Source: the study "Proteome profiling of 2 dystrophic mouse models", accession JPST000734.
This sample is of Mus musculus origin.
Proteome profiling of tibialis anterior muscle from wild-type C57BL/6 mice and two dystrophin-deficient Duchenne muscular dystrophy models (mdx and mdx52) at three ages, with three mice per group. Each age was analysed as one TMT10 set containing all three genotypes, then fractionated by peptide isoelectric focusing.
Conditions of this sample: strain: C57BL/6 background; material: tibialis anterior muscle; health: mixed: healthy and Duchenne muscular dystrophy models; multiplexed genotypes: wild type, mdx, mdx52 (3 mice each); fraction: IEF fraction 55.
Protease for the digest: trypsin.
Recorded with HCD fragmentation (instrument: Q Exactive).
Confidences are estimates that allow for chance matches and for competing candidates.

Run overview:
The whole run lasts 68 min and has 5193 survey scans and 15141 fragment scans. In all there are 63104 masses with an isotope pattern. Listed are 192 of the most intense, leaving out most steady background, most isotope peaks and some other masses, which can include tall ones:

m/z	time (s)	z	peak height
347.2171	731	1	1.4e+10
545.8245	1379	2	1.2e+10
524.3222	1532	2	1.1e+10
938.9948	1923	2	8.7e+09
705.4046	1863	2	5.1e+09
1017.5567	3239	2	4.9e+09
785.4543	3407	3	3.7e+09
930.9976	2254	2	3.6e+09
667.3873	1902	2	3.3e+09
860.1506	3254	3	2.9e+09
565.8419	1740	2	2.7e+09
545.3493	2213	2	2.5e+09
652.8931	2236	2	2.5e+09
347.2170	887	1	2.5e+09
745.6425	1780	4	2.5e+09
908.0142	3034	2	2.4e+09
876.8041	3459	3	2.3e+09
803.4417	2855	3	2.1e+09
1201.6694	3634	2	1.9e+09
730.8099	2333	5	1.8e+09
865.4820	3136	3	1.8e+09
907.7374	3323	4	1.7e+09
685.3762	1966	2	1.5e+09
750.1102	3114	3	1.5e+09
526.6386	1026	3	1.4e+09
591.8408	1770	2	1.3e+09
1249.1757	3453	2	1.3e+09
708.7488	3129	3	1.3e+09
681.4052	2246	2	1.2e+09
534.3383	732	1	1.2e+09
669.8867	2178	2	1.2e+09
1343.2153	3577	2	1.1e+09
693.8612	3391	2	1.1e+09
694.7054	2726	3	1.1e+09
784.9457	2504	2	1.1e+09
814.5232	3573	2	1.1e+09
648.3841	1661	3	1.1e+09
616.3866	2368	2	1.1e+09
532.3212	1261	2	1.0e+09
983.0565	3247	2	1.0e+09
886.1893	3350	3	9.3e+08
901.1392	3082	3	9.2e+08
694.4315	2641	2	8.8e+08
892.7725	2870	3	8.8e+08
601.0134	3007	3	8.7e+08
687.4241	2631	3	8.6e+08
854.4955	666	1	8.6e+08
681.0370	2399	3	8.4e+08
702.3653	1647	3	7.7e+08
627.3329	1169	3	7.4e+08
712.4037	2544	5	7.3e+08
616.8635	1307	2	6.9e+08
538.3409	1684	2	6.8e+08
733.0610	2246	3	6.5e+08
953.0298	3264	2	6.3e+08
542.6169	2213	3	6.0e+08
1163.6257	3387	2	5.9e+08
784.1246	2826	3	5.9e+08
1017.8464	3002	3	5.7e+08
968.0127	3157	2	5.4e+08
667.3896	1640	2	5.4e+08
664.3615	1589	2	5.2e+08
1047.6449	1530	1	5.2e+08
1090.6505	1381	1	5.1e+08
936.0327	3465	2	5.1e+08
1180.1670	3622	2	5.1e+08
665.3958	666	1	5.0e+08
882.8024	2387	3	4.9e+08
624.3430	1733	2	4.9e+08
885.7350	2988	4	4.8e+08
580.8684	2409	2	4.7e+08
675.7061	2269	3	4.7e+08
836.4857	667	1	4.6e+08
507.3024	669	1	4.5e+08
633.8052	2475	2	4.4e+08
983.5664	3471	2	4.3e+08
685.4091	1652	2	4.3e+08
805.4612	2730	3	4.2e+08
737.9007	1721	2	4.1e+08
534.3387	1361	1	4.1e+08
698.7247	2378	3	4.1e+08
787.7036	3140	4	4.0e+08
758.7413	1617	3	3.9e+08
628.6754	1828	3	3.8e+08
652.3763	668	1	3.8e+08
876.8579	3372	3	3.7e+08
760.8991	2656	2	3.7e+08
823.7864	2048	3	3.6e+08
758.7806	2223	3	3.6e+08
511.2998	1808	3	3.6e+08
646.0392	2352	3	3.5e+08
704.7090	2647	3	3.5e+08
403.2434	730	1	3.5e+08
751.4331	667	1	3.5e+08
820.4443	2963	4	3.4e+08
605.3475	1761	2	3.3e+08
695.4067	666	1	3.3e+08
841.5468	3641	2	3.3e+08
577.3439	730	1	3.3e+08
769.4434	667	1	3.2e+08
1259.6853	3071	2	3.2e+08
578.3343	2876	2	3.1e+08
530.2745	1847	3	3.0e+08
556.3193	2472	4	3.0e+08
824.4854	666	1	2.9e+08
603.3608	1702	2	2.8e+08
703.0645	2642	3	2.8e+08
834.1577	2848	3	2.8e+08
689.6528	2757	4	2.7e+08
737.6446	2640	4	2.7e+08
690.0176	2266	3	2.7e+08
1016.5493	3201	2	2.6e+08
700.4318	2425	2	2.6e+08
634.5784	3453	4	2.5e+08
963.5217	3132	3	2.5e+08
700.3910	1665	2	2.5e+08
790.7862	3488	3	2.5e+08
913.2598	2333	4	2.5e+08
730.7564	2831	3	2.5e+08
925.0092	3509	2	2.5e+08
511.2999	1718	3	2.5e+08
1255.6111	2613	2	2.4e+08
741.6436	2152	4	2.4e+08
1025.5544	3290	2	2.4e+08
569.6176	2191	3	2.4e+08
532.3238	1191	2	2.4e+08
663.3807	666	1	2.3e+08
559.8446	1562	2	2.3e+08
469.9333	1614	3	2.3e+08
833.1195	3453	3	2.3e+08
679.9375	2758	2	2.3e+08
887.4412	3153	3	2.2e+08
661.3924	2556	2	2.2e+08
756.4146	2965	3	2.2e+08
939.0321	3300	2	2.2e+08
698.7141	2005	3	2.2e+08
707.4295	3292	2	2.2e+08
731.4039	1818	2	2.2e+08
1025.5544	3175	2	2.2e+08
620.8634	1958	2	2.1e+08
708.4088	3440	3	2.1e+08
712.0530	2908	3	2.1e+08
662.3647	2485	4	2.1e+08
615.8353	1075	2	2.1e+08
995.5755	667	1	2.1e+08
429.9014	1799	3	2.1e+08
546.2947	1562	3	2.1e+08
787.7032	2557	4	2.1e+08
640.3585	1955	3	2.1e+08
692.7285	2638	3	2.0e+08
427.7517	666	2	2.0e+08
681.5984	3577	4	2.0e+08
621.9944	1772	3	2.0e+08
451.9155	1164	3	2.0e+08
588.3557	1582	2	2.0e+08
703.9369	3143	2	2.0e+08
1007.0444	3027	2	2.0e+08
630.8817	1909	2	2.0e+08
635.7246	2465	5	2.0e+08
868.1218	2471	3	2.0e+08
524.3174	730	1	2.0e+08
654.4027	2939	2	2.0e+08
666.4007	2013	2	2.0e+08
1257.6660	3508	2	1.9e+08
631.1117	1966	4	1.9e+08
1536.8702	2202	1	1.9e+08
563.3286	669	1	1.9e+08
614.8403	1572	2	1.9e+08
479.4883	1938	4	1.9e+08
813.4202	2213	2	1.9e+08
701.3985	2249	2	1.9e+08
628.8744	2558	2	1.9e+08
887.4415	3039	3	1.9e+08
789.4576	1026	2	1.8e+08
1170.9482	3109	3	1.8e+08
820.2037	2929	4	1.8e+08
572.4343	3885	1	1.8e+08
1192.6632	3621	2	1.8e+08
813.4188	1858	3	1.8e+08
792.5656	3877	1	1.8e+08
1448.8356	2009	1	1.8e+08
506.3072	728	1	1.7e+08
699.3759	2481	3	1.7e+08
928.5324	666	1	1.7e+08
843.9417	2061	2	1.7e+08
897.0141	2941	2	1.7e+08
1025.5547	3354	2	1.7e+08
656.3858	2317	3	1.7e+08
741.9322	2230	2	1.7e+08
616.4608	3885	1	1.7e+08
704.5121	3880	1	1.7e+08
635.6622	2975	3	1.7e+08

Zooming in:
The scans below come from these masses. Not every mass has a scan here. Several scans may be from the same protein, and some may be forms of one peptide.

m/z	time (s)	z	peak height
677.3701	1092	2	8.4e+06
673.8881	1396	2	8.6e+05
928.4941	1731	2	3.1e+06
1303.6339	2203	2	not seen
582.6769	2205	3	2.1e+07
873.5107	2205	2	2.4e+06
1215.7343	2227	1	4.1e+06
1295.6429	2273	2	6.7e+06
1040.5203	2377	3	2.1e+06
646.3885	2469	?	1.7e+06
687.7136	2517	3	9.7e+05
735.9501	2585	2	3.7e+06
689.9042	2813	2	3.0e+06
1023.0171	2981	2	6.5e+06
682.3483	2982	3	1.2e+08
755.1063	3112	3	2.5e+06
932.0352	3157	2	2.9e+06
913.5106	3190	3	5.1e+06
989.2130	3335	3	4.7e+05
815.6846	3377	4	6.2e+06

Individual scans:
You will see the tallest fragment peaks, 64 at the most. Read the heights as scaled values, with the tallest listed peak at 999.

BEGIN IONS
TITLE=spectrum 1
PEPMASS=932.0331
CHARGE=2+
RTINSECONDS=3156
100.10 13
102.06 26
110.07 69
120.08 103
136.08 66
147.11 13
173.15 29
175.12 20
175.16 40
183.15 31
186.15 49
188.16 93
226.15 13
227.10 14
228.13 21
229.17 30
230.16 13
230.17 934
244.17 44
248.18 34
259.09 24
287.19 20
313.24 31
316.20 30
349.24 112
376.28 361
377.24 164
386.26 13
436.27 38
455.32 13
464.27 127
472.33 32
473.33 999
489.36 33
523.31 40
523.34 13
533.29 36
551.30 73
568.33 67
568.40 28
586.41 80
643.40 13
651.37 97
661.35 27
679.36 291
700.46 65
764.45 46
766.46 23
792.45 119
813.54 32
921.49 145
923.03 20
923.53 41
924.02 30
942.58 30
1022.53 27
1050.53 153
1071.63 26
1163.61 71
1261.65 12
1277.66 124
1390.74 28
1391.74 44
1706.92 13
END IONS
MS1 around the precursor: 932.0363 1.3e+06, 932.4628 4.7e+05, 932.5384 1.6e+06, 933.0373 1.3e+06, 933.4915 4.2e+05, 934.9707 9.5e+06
Peak annotations: 376.28 [y1] | 473.33 [y2] | 586.41 [y3] | 700.46 [y4] | 813.54 [y5] | 942.58 [y6] | 1071.63 [y7] | 377.24 [b1] | 464.27 [b2] | 551.30 [b3] | 679.36 [b4] | 792.45 [b5] | 921.49 [b6] | 1050.53 [b7] | 1163.61 [b8] | 1277.66 [b9] | 1390.74 [b10] | 455.32 [y2-18] | 568.40 [y3-18] | 533.29 [b3-18] | 661.35 [b4-18] | 349.24 [a1] | 436.27 [a2] | 523.31 [a3] | 651.37 [a4] | 764.45 [a5] | 1022.53 [a7] | 923.03 [p-18^2+] | 228.13 [int. LN] | 259.09 [int. EE] | 102.06 [immonium E] | 120.08 [immonium F] | 230.17 [whole tag] | 923.53 [p-18^2+ isotope] | 1391.74 [b10 isotope]
Candidates:
#1 (tmt)-FSSQIEELNLPK(tmt) - confident, 99%
Source protein: Serine (or cysteine) peptidase inhibitor, clade A, member 3K (Serpina3k, A0A0R4J0I1)

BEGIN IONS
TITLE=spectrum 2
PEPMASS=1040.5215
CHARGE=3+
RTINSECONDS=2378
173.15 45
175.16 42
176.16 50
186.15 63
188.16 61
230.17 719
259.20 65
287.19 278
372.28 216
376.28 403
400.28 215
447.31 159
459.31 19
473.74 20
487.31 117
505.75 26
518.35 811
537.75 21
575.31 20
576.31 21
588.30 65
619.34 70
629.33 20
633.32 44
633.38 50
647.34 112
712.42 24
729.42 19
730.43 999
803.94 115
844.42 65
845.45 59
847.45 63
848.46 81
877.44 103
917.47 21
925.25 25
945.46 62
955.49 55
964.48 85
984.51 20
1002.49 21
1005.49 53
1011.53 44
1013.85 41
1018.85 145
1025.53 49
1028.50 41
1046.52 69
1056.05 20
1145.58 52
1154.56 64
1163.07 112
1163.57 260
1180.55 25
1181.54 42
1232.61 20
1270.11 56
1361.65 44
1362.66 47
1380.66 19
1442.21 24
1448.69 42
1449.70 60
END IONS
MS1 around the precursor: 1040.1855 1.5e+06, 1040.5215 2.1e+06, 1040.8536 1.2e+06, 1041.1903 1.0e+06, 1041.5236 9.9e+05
Peak annotations: 376.28 [y1] | 447.31 [y2] | 518.35 [y3] | 633.38 [y4] | 730.43 [y5] | 845.45 [y6] | 1005.49 [y7] | 803.94 [y10^2+] | 847.45 [y11^2+] | 955.49 [y13^2+] | 287.19 [b1] | 400.28 [b2] | 487.31 [b3] | 647.34 [b4] | 712.42 [y5-18] | 629.33 [b4-18] | 844.42 [b6-64] | 945.46 [b7-64] | 1046.52 [b8-64] | 1145.58 [b9-64] | 1232.61 [b10-64] | 1448.69 [b12-64] | 259.20 [a1] | 372.28 [a2] | 459.31 [a3] | 619.34 [a4] | 1018.85 [p-64^3+] | 633.32 [int. K(tmt)C(cam)D] | 877.44 [int. PFK(tmt)C(cam)D] | 230.17 [whole tag] | 1449.70 [b12-64 isotope]
Candidates:
#1 (tmt)-GISC(cam)M(ox)NTTVSESPFK(tmt)C(cam)DPDAAK(tmt) with an M+1 precursor - confident, 98%
Source protein: Inorganic pyrophosphatase (Ppa1, Q9D819)

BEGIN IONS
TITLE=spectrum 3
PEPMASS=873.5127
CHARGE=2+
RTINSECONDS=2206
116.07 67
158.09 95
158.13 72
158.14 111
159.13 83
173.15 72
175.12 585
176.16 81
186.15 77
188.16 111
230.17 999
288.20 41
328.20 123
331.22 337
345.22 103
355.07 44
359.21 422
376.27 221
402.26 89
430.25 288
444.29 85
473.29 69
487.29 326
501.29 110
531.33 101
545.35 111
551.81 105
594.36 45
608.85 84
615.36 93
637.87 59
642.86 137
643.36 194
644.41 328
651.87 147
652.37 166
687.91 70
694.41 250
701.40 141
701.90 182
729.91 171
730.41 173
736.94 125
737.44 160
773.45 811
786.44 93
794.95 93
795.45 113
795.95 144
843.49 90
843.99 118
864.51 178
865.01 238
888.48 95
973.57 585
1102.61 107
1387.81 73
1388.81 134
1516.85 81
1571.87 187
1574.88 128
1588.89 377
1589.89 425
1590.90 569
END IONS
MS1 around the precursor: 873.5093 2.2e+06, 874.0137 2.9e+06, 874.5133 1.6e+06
Peak annotations: 175.12 [y1] | 288.20 [y2] | 345.22 [y3] | 444.29 [y4] | 531.33 [y5] | 644.41 [y6] | 773.45 [y7] | 888.48 [y8] | 1387.81 [y11] | 694.41 [y11^2+] | 359.21 [b1] | 430.25 [b2] | 501.29 [b3] | 973.57 [b5] | 1102.61 [b6] | 551.81 [b6^2+] | 651.87 [b8^2+] | 701.40 [b9^2+] | 729.91 [b10^2+] | 158.09 [y1-17] | 328.20 [y3-17] | 642.86 [b8-18^2+] | 331.22 [a1] | 402.26 [a2] | 473.29 [a3] | 864.51 [p-18^2+] | 865.01 [p-17^2+] | 615.36 [int. AAK(tmt)D] | 230.17 [whole tag] | 643.36 [b8-18^2+ isotope] | 652.37 [b8^2+ isotope] | 701.90 [b9^2+ isotope] | 730.41 [b10^2+ isotope]
Candidates:
#1 (tmt)-EAAK(tmt)DELSVGLR - confident, 99%
Source protein: Unconventional myosin-XVIIIa (Myo18a, A0A4Y5WWJ7)

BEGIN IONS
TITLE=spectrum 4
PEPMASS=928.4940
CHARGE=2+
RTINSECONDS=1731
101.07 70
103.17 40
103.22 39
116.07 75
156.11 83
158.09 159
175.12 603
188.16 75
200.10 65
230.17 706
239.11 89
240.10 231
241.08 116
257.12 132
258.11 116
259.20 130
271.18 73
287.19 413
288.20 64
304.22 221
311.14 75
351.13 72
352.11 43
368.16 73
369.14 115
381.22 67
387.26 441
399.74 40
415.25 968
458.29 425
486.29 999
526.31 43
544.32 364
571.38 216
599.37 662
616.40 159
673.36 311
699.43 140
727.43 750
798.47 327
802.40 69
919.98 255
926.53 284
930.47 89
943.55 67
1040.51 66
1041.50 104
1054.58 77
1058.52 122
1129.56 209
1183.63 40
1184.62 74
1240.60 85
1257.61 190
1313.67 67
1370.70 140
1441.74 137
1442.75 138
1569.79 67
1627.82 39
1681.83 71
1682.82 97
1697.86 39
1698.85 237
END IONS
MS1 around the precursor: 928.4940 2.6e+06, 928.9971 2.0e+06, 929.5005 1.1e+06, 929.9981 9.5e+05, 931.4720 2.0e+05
Peak annotations: 175.12 [y1] | 288.20 [y2] | 544.32 [y4] | 673.36 [y5] | 802.40 [y6] | 930.47 [y7] | 1058.52 [y8] | 1129.56 [y9] | 1257.61 [y10] | 1370.70 [y11] | 1441.74 [y12] | 1569.79 [y13] | 287.19 [b1] | 415.25 [b2] | 486.29 [b3] | 599.37 [b4] | 727.43 [b5] | 798.47 [b6] | 926.53 [b7] | 1054.58 [b8] | 1183.63 [b9] | 158.09 [y1-17] | 271.18 [y2-17] | 526.31 [y4-18] | 1040.51 [y8-18] | 1041.50 [y8-17] | 1240.60 [y10-17] | 259.20 [a1] | 387.26 [a2] | 458.29 [a3] | 571.38 [a4] | 699.43 [a5] | 919.98 [p-17^2+] | 200.10 [int. QA] | 240.10 [int. QE-18] | 257.12 [int. QQ] | 258.11 [int. QE] | 101.07 [immonium Q] | 230.17 [whole tag] | 1442.75 [y12 isotope]
Candidates:
#1 (tmt)-GQALQAQQEEQQLR - confident, 99%
Source protein: Pericentrin (Pcnt, P48725)

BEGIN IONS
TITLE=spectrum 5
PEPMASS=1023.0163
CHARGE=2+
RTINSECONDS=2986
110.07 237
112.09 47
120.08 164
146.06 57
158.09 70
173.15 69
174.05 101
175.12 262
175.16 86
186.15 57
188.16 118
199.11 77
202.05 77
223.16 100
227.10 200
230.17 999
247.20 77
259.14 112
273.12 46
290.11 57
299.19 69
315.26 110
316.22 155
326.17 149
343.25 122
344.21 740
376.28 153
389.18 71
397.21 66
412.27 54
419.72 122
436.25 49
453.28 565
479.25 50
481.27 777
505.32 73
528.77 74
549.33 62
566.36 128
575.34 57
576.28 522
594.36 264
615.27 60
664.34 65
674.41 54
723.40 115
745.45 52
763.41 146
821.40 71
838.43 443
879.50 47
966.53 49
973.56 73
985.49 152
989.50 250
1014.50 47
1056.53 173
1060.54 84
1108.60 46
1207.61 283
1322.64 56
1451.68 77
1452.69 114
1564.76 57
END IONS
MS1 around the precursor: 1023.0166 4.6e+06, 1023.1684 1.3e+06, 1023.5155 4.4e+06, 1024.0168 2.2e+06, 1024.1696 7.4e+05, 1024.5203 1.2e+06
Peak annotations: 175.12 [y1] | 664.34 [y5] | 763.41 [y6] | 989.50 [y8] | 1060.54 [y9] | 1207.61 [y10] | 1322.64 [y11] | 1451.68 [y12] | 1564.76 [y13] | 344.21 [b1] | 481.27 [b2] | 594.36 [b3] | 723.40 [b4] | 838.43 [b5] | 985.49 [b6] | 1056.53 [b7] | 528.77 [b7^2+] | 158.09 [y1-17] | 259.14 [y2-17] | 576.28 [y4-17] | 821.40 [b5-17] | 316.22 [a1] | 453.28 [a2] | 566.36 [a3] | 1014.50 [p-17^2+] | 199.11 [int. PE-28] | 227.10 [int. PE] | 290.11 [int. AW(diox)] | 326.17 [int. PEV] | 389.18 [int. VAW(diox)] | 397.21 [int. APEV] | 615.27 [int. PEVAW(diox)] | 110.07 [immonium H] | 112.09 [immonium R-17] | 120.08 [immonium F] | 230.17 [whole tag] | 1452.69 [y12 isotope]
Candidates:
#1 (tmt)-NHIEDFAPEVAW(diox)VTR - probable, 85%
#2 other - unlikely, 15%
Source protein: Bifunctional glutamate/proline--tRNA ligase (Eprs1, Q8CGC7)

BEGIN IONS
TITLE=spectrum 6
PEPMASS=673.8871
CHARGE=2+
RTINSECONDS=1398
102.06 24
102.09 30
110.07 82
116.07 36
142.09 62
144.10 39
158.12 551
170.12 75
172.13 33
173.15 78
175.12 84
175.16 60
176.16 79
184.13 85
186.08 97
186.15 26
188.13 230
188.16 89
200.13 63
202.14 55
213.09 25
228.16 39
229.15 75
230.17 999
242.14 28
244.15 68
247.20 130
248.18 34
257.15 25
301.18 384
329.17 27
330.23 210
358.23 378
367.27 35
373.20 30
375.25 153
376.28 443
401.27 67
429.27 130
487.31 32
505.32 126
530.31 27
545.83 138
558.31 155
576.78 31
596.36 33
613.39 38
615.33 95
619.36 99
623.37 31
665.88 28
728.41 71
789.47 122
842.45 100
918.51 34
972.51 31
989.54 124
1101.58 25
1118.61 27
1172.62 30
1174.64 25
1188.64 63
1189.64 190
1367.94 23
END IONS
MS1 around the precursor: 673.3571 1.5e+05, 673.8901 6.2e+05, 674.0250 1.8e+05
Peak annotations: 376.28 [y1] | 505.32 [y2] | 619.36 [y3] | 789.47 [y5] | 918.51 [y6] | 989.54 [y7] | 358.23 [b1] | 429.27 [b2] | 558.31 [b3] | 615.33 [b4] | 728.41 [b5] | 842.45 [b6] | 487.31 [y2-18] | 972.51 [y7-17] | 330.23 [a1] | 401.27 [a2] | 530.31 [a3] | 102.06 [immonium E] | 230.17 [whole tag]
Candidates:
#1 (tmt)-QAEGLNEK(tmt) - confident, 99%
Source protein: ATP-dependent DNA helicase Q1 (Recql, Q9Z129)

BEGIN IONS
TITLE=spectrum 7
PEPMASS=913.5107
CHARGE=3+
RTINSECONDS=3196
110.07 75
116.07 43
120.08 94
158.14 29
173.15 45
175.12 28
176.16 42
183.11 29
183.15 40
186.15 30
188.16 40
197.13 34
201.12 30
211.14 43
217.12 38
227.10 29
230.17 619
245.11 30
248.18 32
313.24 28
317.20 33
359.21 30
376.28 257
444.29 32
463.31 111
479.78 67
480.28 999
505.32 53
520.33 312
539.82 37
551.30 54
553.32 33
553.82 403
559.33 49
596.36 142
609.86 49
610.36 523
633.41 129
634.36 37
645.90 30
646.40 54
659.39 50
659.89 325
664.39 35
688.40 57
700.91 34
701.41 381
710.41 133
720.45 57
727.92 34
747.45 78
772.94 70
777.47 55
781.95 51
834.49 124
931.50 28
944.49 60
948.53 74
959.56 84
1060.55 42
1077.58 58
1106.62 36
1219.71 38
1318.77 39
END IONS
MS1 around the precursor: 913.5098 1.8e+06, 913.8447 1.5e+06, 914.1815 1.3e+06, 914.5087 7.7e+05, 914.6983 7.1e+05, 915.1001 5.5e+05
Peak annotations: 376.28 [y1] | 463.31 [y2] | 520.33 [y3] | 633.41 [y4] | 720.45 [y5] | 777.47 [y6] | 834.49 [y7] | 948.53 [y8] | 1077.58 [y9] | 359.21 [b1] | 959.56 [b5] | 480.28 [b5^2+] | 1106.62 [b6] | 553.82 [b6^2+] | 1219.71 [b7] | 610.36 [b7^2+] | 1318.77 [b8] | 659.89 [b8^2+] | 710.41 [b9^2+] | 781.95 [b10^2+] | 931.50 [y8-17] | 1060.55 [y9-17] | 701.41 [b9-18^2+] | 772.94 [b10-18^2+] | 183.11 [int. VT-18] | 201.12 [int. VT] | 217.12 [int. TE(me)-28] | 227.10 [int. TE(me)-18] | 245.11 [int. TE(me)] | 120.08 [immonium F] | 230.17 [whole tag]
Candidates:
#1 (tmt)-EK(tmt)GADFLVTE(me)VENGGSLGSK(tmt) - probable, 90%
Source protein: Pyruvate kinase PKM (Pkm, P52480)

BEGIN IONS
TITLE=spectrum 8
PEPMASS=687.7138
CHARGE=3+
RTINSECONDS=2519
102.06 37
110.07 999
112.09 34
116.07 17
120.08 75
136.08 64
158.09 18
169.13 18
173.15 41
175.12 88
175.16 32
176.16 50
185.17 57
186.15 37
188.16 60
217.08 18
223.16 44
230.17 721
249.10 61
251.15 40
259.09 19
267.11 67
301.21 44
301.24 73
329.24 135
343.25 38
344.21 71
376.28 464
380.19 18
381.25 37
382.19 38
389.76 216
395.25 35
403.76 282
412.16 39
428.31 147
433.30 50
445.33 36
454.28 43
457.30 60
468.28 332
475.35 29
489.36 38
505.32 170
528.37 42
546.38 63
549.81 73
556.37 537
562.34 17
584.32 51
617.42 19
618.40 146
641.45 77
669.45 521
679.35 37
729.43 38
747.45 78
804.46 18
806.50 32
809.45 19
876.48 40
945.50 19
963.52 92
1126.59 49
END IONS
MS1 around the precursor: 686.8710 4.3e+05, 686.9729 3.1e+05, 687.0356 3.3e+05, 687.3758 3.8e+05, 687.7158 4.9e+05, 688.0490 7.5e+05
Peak annotations: 376.28 [y1] | 505.32 [y2] | 618.40 [y3] | 747.45 [y4] | 876.48 [y5] | 963.52 [y6] | 1126.59 [y7] | 329.24 [b1] | 428.31 [b2] | 556.37 [b3] | 669.45 [b4] | 806.50 [b5] | 403.76 [b5^2+] | 468.28 [b6^2+] | 549.81 [b7^2+] | 729.43 [y4-18] | 945.50 [y6-18] | 395.25 [b5-17^2+] | 584.32 [b8-18^2+] | 301.24 [a1] | 528.37 [a3] | 641.45 [a4] | 217.08 [int. SE] | 223.16 [int. LH-28] | 249.10 [int. HE-18] | 251.15 [int. LH] | 259.09 [int. EE] | 267.11 [int. HE] | 380.19 [int. LHE] | 102.06 [immonium E] | 110.07 [immonium H] | 136.08 [immonium Y] | 230.17 [whole tag]
Candidates:
#1 (tmt)-VVQLHEYSEELEK(tmt) - confident, 99%
Source protein: Structural maintenance of chromosomes protein 1A (Smc1a, Q9CU62)

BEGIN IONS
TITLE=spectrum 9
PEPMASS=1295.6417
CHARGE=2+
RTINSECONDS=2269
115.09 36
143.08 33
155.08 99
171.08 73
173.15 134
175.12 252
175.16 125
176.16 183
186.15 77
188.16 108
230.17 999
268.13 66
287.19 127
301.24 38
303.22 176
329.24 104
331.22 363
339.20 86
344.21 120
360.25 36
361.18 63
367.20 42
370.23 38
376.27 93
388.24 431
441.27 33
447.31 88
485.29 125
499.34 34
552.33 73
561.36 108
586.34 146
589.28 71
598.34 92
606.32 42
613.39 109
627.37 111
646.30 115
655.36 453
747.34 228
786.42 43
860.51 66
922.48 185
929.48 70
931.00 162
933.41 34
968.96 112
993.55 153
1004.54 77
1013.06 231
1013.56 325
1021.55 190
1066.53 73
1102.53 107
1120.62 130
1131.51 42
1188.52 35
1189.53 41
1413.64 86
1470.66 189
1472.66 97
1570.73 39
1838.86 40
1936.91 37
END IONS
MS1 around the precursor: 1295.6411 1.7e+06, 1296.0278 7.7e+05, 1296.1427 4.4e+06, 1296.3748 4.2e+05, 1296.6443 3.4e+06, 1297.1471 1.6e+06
Peak annotations: 175.12 [y1] | 361.18 [y3] | 589.28 [y5] | 646.30 [y6] | 747.34 [y7] | 933.41 [y9] | 1131.51 [y11] | 1188.52 [y12] | 1413.64 [y14] | 1470.66 [y15] | 1838.86 [y19] | 331.22 [b1] | 388.24 [b2] | 485.29 [b3] | 598.34 [b4] | 655.36 [b5] | 922.48 [b8] | 1021.55 [b9] | 1120.62 [b10] | 370.23 [b2-18] | 303.22 [a1] | 360.25 [a2] | 627.37 [a5] | 993.55 [a9] | 143.08 [int. P(ox)G-28] | 155.08 [int. GP] | 171.08 [int. P(ox)G] | 268.13 [int. GPP(ox)] | 367.20 [int. PP(ox)GV] | 230.17 [whole tag] | 1189.53 [y12 isotope]
Candidates:
#1 (tmt)-TGPP(ox)GPP(ox)GVVGPQGPTGETGPMGER - likely, 75%
#2 other - unlikely, 25%
Source protein: Collagen alpha-1(V) chain (Col5a1, O88207), if the peptide is right

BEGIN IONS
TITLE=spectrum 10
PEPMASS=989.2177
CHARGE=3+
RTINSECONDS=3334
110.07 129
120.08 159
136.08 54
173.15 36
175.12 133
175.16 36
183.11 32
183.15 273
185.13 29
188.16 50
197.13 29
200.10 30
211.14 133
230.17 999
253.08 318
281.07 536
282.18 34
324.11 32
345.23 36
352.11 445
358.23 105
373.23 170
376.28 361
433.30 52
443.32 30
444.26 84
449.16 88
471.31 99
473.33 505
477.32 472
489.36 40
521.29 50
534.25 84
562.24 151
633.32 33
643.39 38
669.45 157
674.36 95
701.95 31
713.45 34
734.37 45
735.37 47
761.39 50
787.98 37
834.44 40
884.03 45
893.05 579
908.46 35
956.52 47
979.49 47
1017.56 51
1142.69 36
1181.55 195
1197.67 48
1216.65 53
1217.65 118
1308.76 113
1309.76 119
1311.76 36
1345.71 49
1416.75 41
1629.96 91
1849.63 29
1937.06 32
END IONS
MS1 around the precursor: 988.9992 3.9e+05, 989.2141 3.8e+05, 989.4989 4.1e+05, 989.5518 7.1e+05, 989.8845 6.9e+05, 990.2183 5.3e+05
Peak annotations: 376.28 [y1] | 477.32 [y2] | 1142.69 [y9] | 787.98 [y12^2+] | 893.05 [y14^2+] | 373.23 [b1] | 444.26 [b2] | 674.36 [b4] | 761.39 [b5] | 908.46 [b6] | 979.49 [b7] | 1181.55 [b9] | 884.03 [y14-18^2+] | 345.23 [a1] | 643.39 [int. PILYR] | 120.08 [immonium F] | 136.08 [immonium Y] | 230.17 [whole tag]
Candidates:
#1 (tmt)-E(me)ATESFASDPILYRPVAVALDTK(tmt) - probable, 90%
Source protein: Pyruvate kinase PKM (Pkm, P52480)

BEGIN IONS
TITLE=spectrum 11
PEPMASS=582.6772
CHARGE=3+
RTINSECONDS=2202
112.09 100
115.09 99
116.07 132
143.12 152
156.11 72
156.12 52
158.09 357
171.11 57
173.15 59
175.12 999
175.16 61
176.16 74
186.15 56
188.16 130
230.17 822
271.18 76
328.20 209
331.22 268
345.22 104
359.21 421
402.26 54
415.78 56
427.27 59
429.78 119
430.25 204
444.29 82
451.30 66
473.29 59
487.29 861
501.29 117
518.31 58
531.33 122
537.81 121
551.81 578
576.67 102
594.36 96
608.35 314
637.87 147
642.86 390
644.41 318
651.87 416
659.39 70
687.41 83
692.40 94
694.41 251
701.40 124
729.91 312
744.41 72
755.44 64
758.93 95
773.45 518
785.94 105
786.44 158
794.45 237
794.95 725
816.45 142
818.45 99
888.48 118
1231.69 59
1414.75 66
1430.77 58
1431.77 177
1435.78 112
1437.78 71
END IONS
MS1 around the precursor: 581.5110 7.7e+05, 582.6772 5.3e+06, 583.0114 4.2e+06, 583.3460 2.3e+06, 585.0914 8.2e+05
The same neutral mass as scan 3, in a different charge state and at about the same time. Recurring here: that scan's y1, y3, y4, y5, y6, y7, y8 and y11^2+.
Peak annotations: 175.12 [y1] | 345.22 [y3] | 444.29 [y4] | 531.33 [y5] | 644.41 [y6] | 773.45 [y7] | 888.48 [y8] | 694.41 [y11^2+] | 359.21 [b1] | 430.25 [b2] | 501.29 [b3] | 429.78 [b4^2+] | 487.29 [b5^2+] | 551.81 [b6^2+] | 608.35 [b7^2+] | 651.87 [b8^2+] | 701.40 [b9^2+] | 729.91 [b10^2+] | 158.09 [y1-17] | 271.18 [y2-17] | 328.20 [y3-17] | 427.27 [y4-17] | 755.44 [y7-18] | 642.86 [b8-18^2+] | 692.40 [b9-18^2+] | 331.22 [a1] | 402.26 [a2] | 473.29 [a3] | 576.67 [p-18^3+] | 143.12 [int. GL-28] | 171.11 [int. GL] | 112.09 [immonium R-17] | 230.17 [whole tag]
Candidates:
#1 (tmt)-EAAK(tmt)DELSVGLR - confident, 99%
Source protein: Unconventional myosin-XVIIIa (Myo18a, A0A4Y5WWJ7)

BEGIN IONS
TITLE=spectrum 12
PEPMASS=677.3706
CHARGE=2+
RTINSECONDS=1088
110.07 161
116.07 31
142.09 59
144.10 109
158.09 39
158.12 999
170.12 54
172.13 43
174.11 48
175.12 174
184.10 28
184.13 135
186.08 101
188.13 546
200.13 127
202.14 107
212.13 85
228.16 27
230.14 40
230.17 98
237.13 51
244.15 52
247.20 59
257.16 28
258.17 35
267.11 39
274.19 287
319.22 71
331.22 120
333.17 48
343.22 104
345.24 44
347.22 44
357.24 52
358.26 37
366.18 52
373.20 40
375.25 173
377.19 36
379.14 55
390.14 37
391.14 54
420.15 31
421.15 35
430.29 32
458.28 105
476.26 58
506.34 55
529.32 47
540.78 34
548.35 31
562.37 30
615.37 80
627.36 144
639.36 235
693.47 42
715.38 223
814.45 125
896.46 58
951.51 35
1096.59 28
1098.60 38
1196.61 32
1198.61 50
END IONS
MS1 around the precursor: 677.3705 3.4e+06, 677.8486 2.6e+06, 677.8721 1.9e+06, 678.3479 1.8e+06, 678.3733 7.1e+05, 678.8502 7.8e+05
Peak annotations: 175.12 [y1] | 274.19 [y2] | 639.36 [y5] | 896.46 [y8] | 458.28 [b1] | 529.32 [b2] | 715.38 [b4] | 814.45 [b5] | 951.51 [b6] | 476.26 [b6^2+] | 540.78 [b7^2+] | 158.09 [y1-17] | 257.16 [y2-17] | 430.29 [a1] | 366.18 [int. VHE] | 110.07 [immonium H] | 230.17 [whole tag]
Candidates:
#1 (tmt)-K(succ)AADVHEVR - probable, 90%
Source protein: Pyruvate kinase PKM (Pkm, P52480)

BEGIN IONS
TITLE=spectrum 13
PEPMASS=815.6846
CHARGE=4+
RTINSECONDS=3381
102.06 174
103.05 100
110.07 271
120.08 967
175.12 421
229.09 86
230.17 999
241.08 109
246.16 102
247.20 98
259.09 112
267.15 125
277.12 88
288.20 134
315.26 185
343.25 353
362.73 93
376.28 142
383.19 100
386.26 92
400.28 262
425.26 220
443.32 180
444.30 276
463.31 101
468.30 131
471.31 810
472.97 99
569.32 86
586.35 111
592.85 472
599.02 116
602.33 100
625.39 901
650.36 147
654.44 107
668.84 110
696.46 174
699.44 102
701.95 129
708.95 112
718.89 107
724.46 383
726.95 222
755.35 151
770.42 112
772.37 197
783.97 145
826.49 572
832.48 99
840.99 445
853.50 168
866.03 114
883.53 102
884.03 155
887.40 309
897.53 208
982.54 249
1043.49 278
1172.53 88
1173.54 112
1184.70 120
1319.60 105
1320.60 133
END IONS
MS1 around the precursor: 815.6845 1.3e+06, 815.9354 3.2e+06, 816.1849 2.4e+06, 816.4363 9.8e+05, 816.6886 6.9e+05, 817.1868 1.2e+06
Peak annotations: 175.12 [y1] | 288.20 [y2] | 425.26 [y3] | 772.37 [y5] | 887.40 [y6] | 1043.49 [y8] | 1172.53 [y9] | 1319.60 [y10] | 343.25 [b1] | 400.28 [b2] | 471.31 [b3] | 625.39 [b5] | 724.46 [b6] | 853.50 [b7] | 982.54 [b8] | 726.95 [b10^2+] | 783.97 [b11^2+] | 840.99 [b12^2+] | 897.53 [b13^2+] | 755.35 [y5-17] | 832.48 [b12-17^2+] | 315.26 [a1] | 443.32 [a3] | 696.46 [a6] | 229.09 [int. NN] | 241.08 [int. EE-18] | 259.09 [int. EE] | 277.12 [int. FE] | 383.19 [int. PGVE] | 586.35 [int. K(tmt)NN] | 699.44 [int. IK(tmt)NN] | 102.06 [immonium E] | 110.07 [immonium H] | 120.08 [immonium F] | 230.17 [whole tag] | 1173.54 [y9 isotope] | 1320.60 [y10 isotope]
Candidates:
#1 (tmt)-IGAPGVEEIK(tmt)NNLFFEGVDW(diox)EHIR - probable, 90%
Source protein: Serine/threonine-protein kinase 38 (Stk38, Q91VJ4)

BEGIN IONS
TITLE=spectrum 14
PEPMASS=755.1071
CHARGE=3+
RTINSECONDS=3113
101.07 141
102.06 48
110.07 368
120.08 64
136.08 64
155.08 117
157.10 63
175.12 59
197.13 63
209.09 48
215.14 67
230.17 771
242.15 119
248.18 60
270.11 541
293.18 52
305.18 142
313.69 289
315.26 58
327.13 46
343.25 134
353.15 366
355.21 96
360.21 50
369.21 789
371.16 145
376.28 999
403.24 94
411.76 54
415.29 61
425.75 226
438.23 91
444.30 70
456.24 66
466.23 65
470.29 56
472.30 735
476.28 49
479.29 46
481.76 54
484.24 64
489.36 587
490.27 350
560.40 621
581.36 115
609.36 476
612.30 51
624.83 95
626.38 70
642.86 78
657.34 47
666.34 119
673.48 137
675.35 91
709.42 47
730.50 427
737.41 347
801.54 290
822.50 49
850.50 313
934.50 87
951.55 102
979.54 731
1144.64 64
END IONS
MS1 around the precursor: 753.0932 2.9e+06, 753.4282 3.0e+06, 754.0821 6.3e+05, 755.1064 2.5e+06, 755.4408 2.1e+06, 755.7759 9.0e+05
Peak annotations: 376.28 [y1] | 489.36 [y2] | 560.40 [y3] | 673.48 [y4] | 730.50 [y5] | 801.54 [y6] | 343.25 [b1] | 472.30 [b2] | 609.36 [b3] | 305.18 [b3^2+] | 737.41 [b4] | 369.21 [b4^2+] | 850.50 [b5] | 425.75 [b5^2+] | 979.54 [b6] | 490.27 [b6^2+] | 624.83 [b9^2+] | 675.35 [b10^2+] | 360.21 [b4-18^2+] | 481.76 [b6-17^2+] | 666.34 [b10-18^2+] | 315.26 [a1] | 444.30 [a2] | 581.36 [a3] | 709.42 [a4] | 822.50 [a5] | 951.55 [a6] | 155.08 [int. PG] | 197.13 [int. TL-18] | 215.14 [int. TL] | 242.15 [int. QL] | 270.11 [int. PGD] | 371.16 [int. PGDT] | 484.24 [int. PGDTL] | 101.07 [immonium Q] | 102.06 [immonium E] | 110.07 [immonium H] | 230.17 [whole tag]
Candidates:
#1 (tmt)-LEHQLEPGDTLAGLALK(tmt) - confident, 99%
Source protein: LysM and putative peptidoglycan-binding domain-containing protein 1 (Lysmd1, Q9D0E3)

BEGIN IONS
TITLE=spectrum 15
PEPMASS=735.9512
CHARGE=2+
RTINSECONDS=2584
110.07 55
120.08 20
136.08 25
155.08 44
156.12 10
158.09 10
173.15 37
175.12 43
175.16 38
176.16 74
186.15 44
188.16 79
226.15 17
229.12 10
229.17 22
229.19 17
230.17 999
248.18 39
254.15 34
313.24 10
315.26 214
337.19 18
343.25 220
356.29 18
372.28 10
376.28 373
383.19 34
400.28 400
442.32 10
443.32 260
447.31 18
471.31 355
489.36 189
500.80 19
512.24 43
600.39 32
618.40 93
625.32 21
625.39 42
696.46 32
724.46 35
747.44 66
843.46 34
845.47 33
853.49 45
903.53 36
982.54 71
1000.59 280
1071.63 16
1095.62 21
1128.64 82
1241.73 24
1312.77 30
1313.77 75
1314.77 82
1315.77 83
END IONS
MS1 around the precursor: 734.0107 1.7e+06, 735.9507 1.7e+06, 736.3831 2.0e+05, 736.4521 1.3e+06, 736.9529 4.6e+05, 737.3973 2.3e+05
Relative to scan 13, the neutral mass is about 1788.82 Da lighter. Recurring here: scan 13's b1, b2, b3, b5, b6, b7 and b8.
Peak annotations: 376.28 [y1] | 489.36 [y2] | 618.40 [y3] | 747.44 [y4] | 903.53 [y6] | 1000.59 [y7] | 500.80 [y7^2+] | 1071.63 [y8] | 1128.64 [y9] | 343.25 [b1] | 400.28 [b2] | 471.31 [b3] | 625.39 [b5] | 724.46 [b6] | 853.49 [b7] | 982.54 [b8] | 1095.62 [b9] | 600.39 [y3-18] | 315.26 [a1] | 372.28 [a2] | 443.32 [a3] | 696.46 [a6] | 155.08 [int. PG] | 229.12 [int. VE] | 254.15 [int. PGV] | 383.19 [int. PGVE] | 512.24 [int. PGVEE] | 625.32 [int. PGVEEI] | 230.17 [whole tag]
Candidates:
#1 (tmt)-IGAPGVEEIK(tmt) - confident, 99%
Source protein: Serine/threonine-protein kinase 38 (Stk38, Q91VJ4)

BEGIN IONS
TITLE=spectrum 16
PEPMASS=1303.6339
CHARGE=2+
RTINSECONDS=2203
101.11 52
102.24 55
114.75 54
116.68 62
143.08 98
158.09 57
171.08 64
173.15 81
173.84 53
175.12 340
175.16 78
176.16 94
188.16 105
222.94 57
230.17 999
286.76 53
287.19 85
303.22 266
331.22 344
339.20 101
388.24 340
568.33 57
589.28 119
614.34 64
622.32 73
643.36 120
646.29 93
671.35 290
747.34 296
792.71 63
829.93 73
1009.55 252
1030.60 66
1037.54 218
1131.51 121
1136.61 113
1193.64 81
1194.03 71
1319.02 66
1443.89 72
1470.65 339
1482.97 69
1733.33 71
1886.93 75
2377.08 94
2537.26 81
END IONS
Peak annotations: 175.12 [y1] | 589.28 [y5] | 646.29 [y6] | 747.34 [y7] | 1131.51 [y11] | 1470.65 [y15] | 331.22 [b1] | 388.24 [b2] | 614.34 [b4] | 671.35 [b5] | 1037.54 [b9] | 1136.61 [b10] | 1193.64 [b11] | 158.09 [y1-17] | 303.22 [a1] | 643.36 [a5] | 1009.55 [a9] | 143.08 [int. GP(ox)-28] | 171.08 [int. GP(ox)] | 230.17 [whole tag]
Candidates:
#1 (tmt)-TGP(ox)P(ox)GPP(ox)GVVGPQGPTGETGPMGER - likely, 70%
#2 other - unlikely, 30%
Source protein: Collagen alpha-1(V) chain (Col5a1, O88207), if the peptide is right

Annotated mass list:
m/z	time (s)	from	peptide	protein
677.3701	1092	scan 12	(tmt)-K(succ)AADVHEVR	Pkm
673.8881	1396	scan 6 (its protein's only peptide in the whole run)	(tmt)-QAEGLNEK(tmt)	Recql (rests on one peptide)
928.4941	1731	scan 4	(tmt)-GQALQAQQEEQQLR	Pcnt
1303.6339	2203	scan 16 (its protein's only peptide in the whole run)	(tmt)-TGP(ox)P(ox)GPP(ox)GVVGPQGPTGETGPMGER (uncertain)	Col5a1, if the peptide is right (rests on one peptide)
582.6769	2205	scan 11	(tmt)-EAAK(tmt)DELSVGLR	Myo18a
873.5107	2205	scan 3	(tmt)-EAAK(tmt)DELSVGLR	Myo18a
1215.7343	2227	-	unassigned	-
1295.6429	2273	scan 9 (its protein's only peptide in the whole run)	(tmt)-TGPP(ox)GPP(ox)GVVGPQGPTGETGPMGER (uncertain)	Col5a1, if the peptide is right (rests on one peptide)
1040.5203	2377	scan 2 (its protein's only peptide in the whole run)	(tmt)-GISC(cam)M(ox)NTTVSESPFK(tmt)C(cam)DPDAAK(tmt) with an M+1 precursor	Ppa1 (rests on one peptide)
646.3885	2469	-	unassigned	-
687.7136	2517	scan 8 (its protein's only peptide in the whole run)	(tmt)-VVQLHEYSEELEK(tmt)	Smc1a (rests on one peptide)
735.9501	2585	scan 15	(tmt)-IGAPGVEEIK(tmt)	Stk38
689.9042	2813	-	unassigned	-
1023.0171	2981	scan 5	(tmt)-NHIEDFAPEVAW(diox)VTR	Eprs1
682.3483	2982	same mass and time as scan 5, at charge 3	(tmt)-NHIEDFAPEVAW(diox)VTR	Eprs1
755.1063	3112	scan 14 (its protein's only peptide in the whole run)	(tmt)-LEHQLEPGDTLAGLALK(tmt)	Lysmd1 (rests on one peptide)
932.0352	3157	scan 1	(tmt)-FSSQIEELNLPK(tmt)	Serpina3k
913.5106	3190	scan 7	(tmt)-EK(tmt)GADFLVTE(me)VENGGSLGSK(tmt)	Pkm
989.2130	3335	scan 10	(tmt)-E(me)ATESFASDPILYRPVAVALDTK(tmt)	Pkm
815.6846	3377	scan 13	(tmt)-IGAPGVEEIK(tmt)NNLFFEGVDW(diox)EHIR	Stk38

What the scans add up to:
- Scans 7, 10 and 12: 3 peptides of Pyruvate kinase PKM (Pkm, P52480). These scans cover residues 93-115, 187-206 and 247-255 of its 531 residues.
- Scans 13 and 15: 2 peptides of Serine/threonine-protein kinase 38 (Stk38, Q91VJ4). These scans cover residues 368-391 of its 465 residues.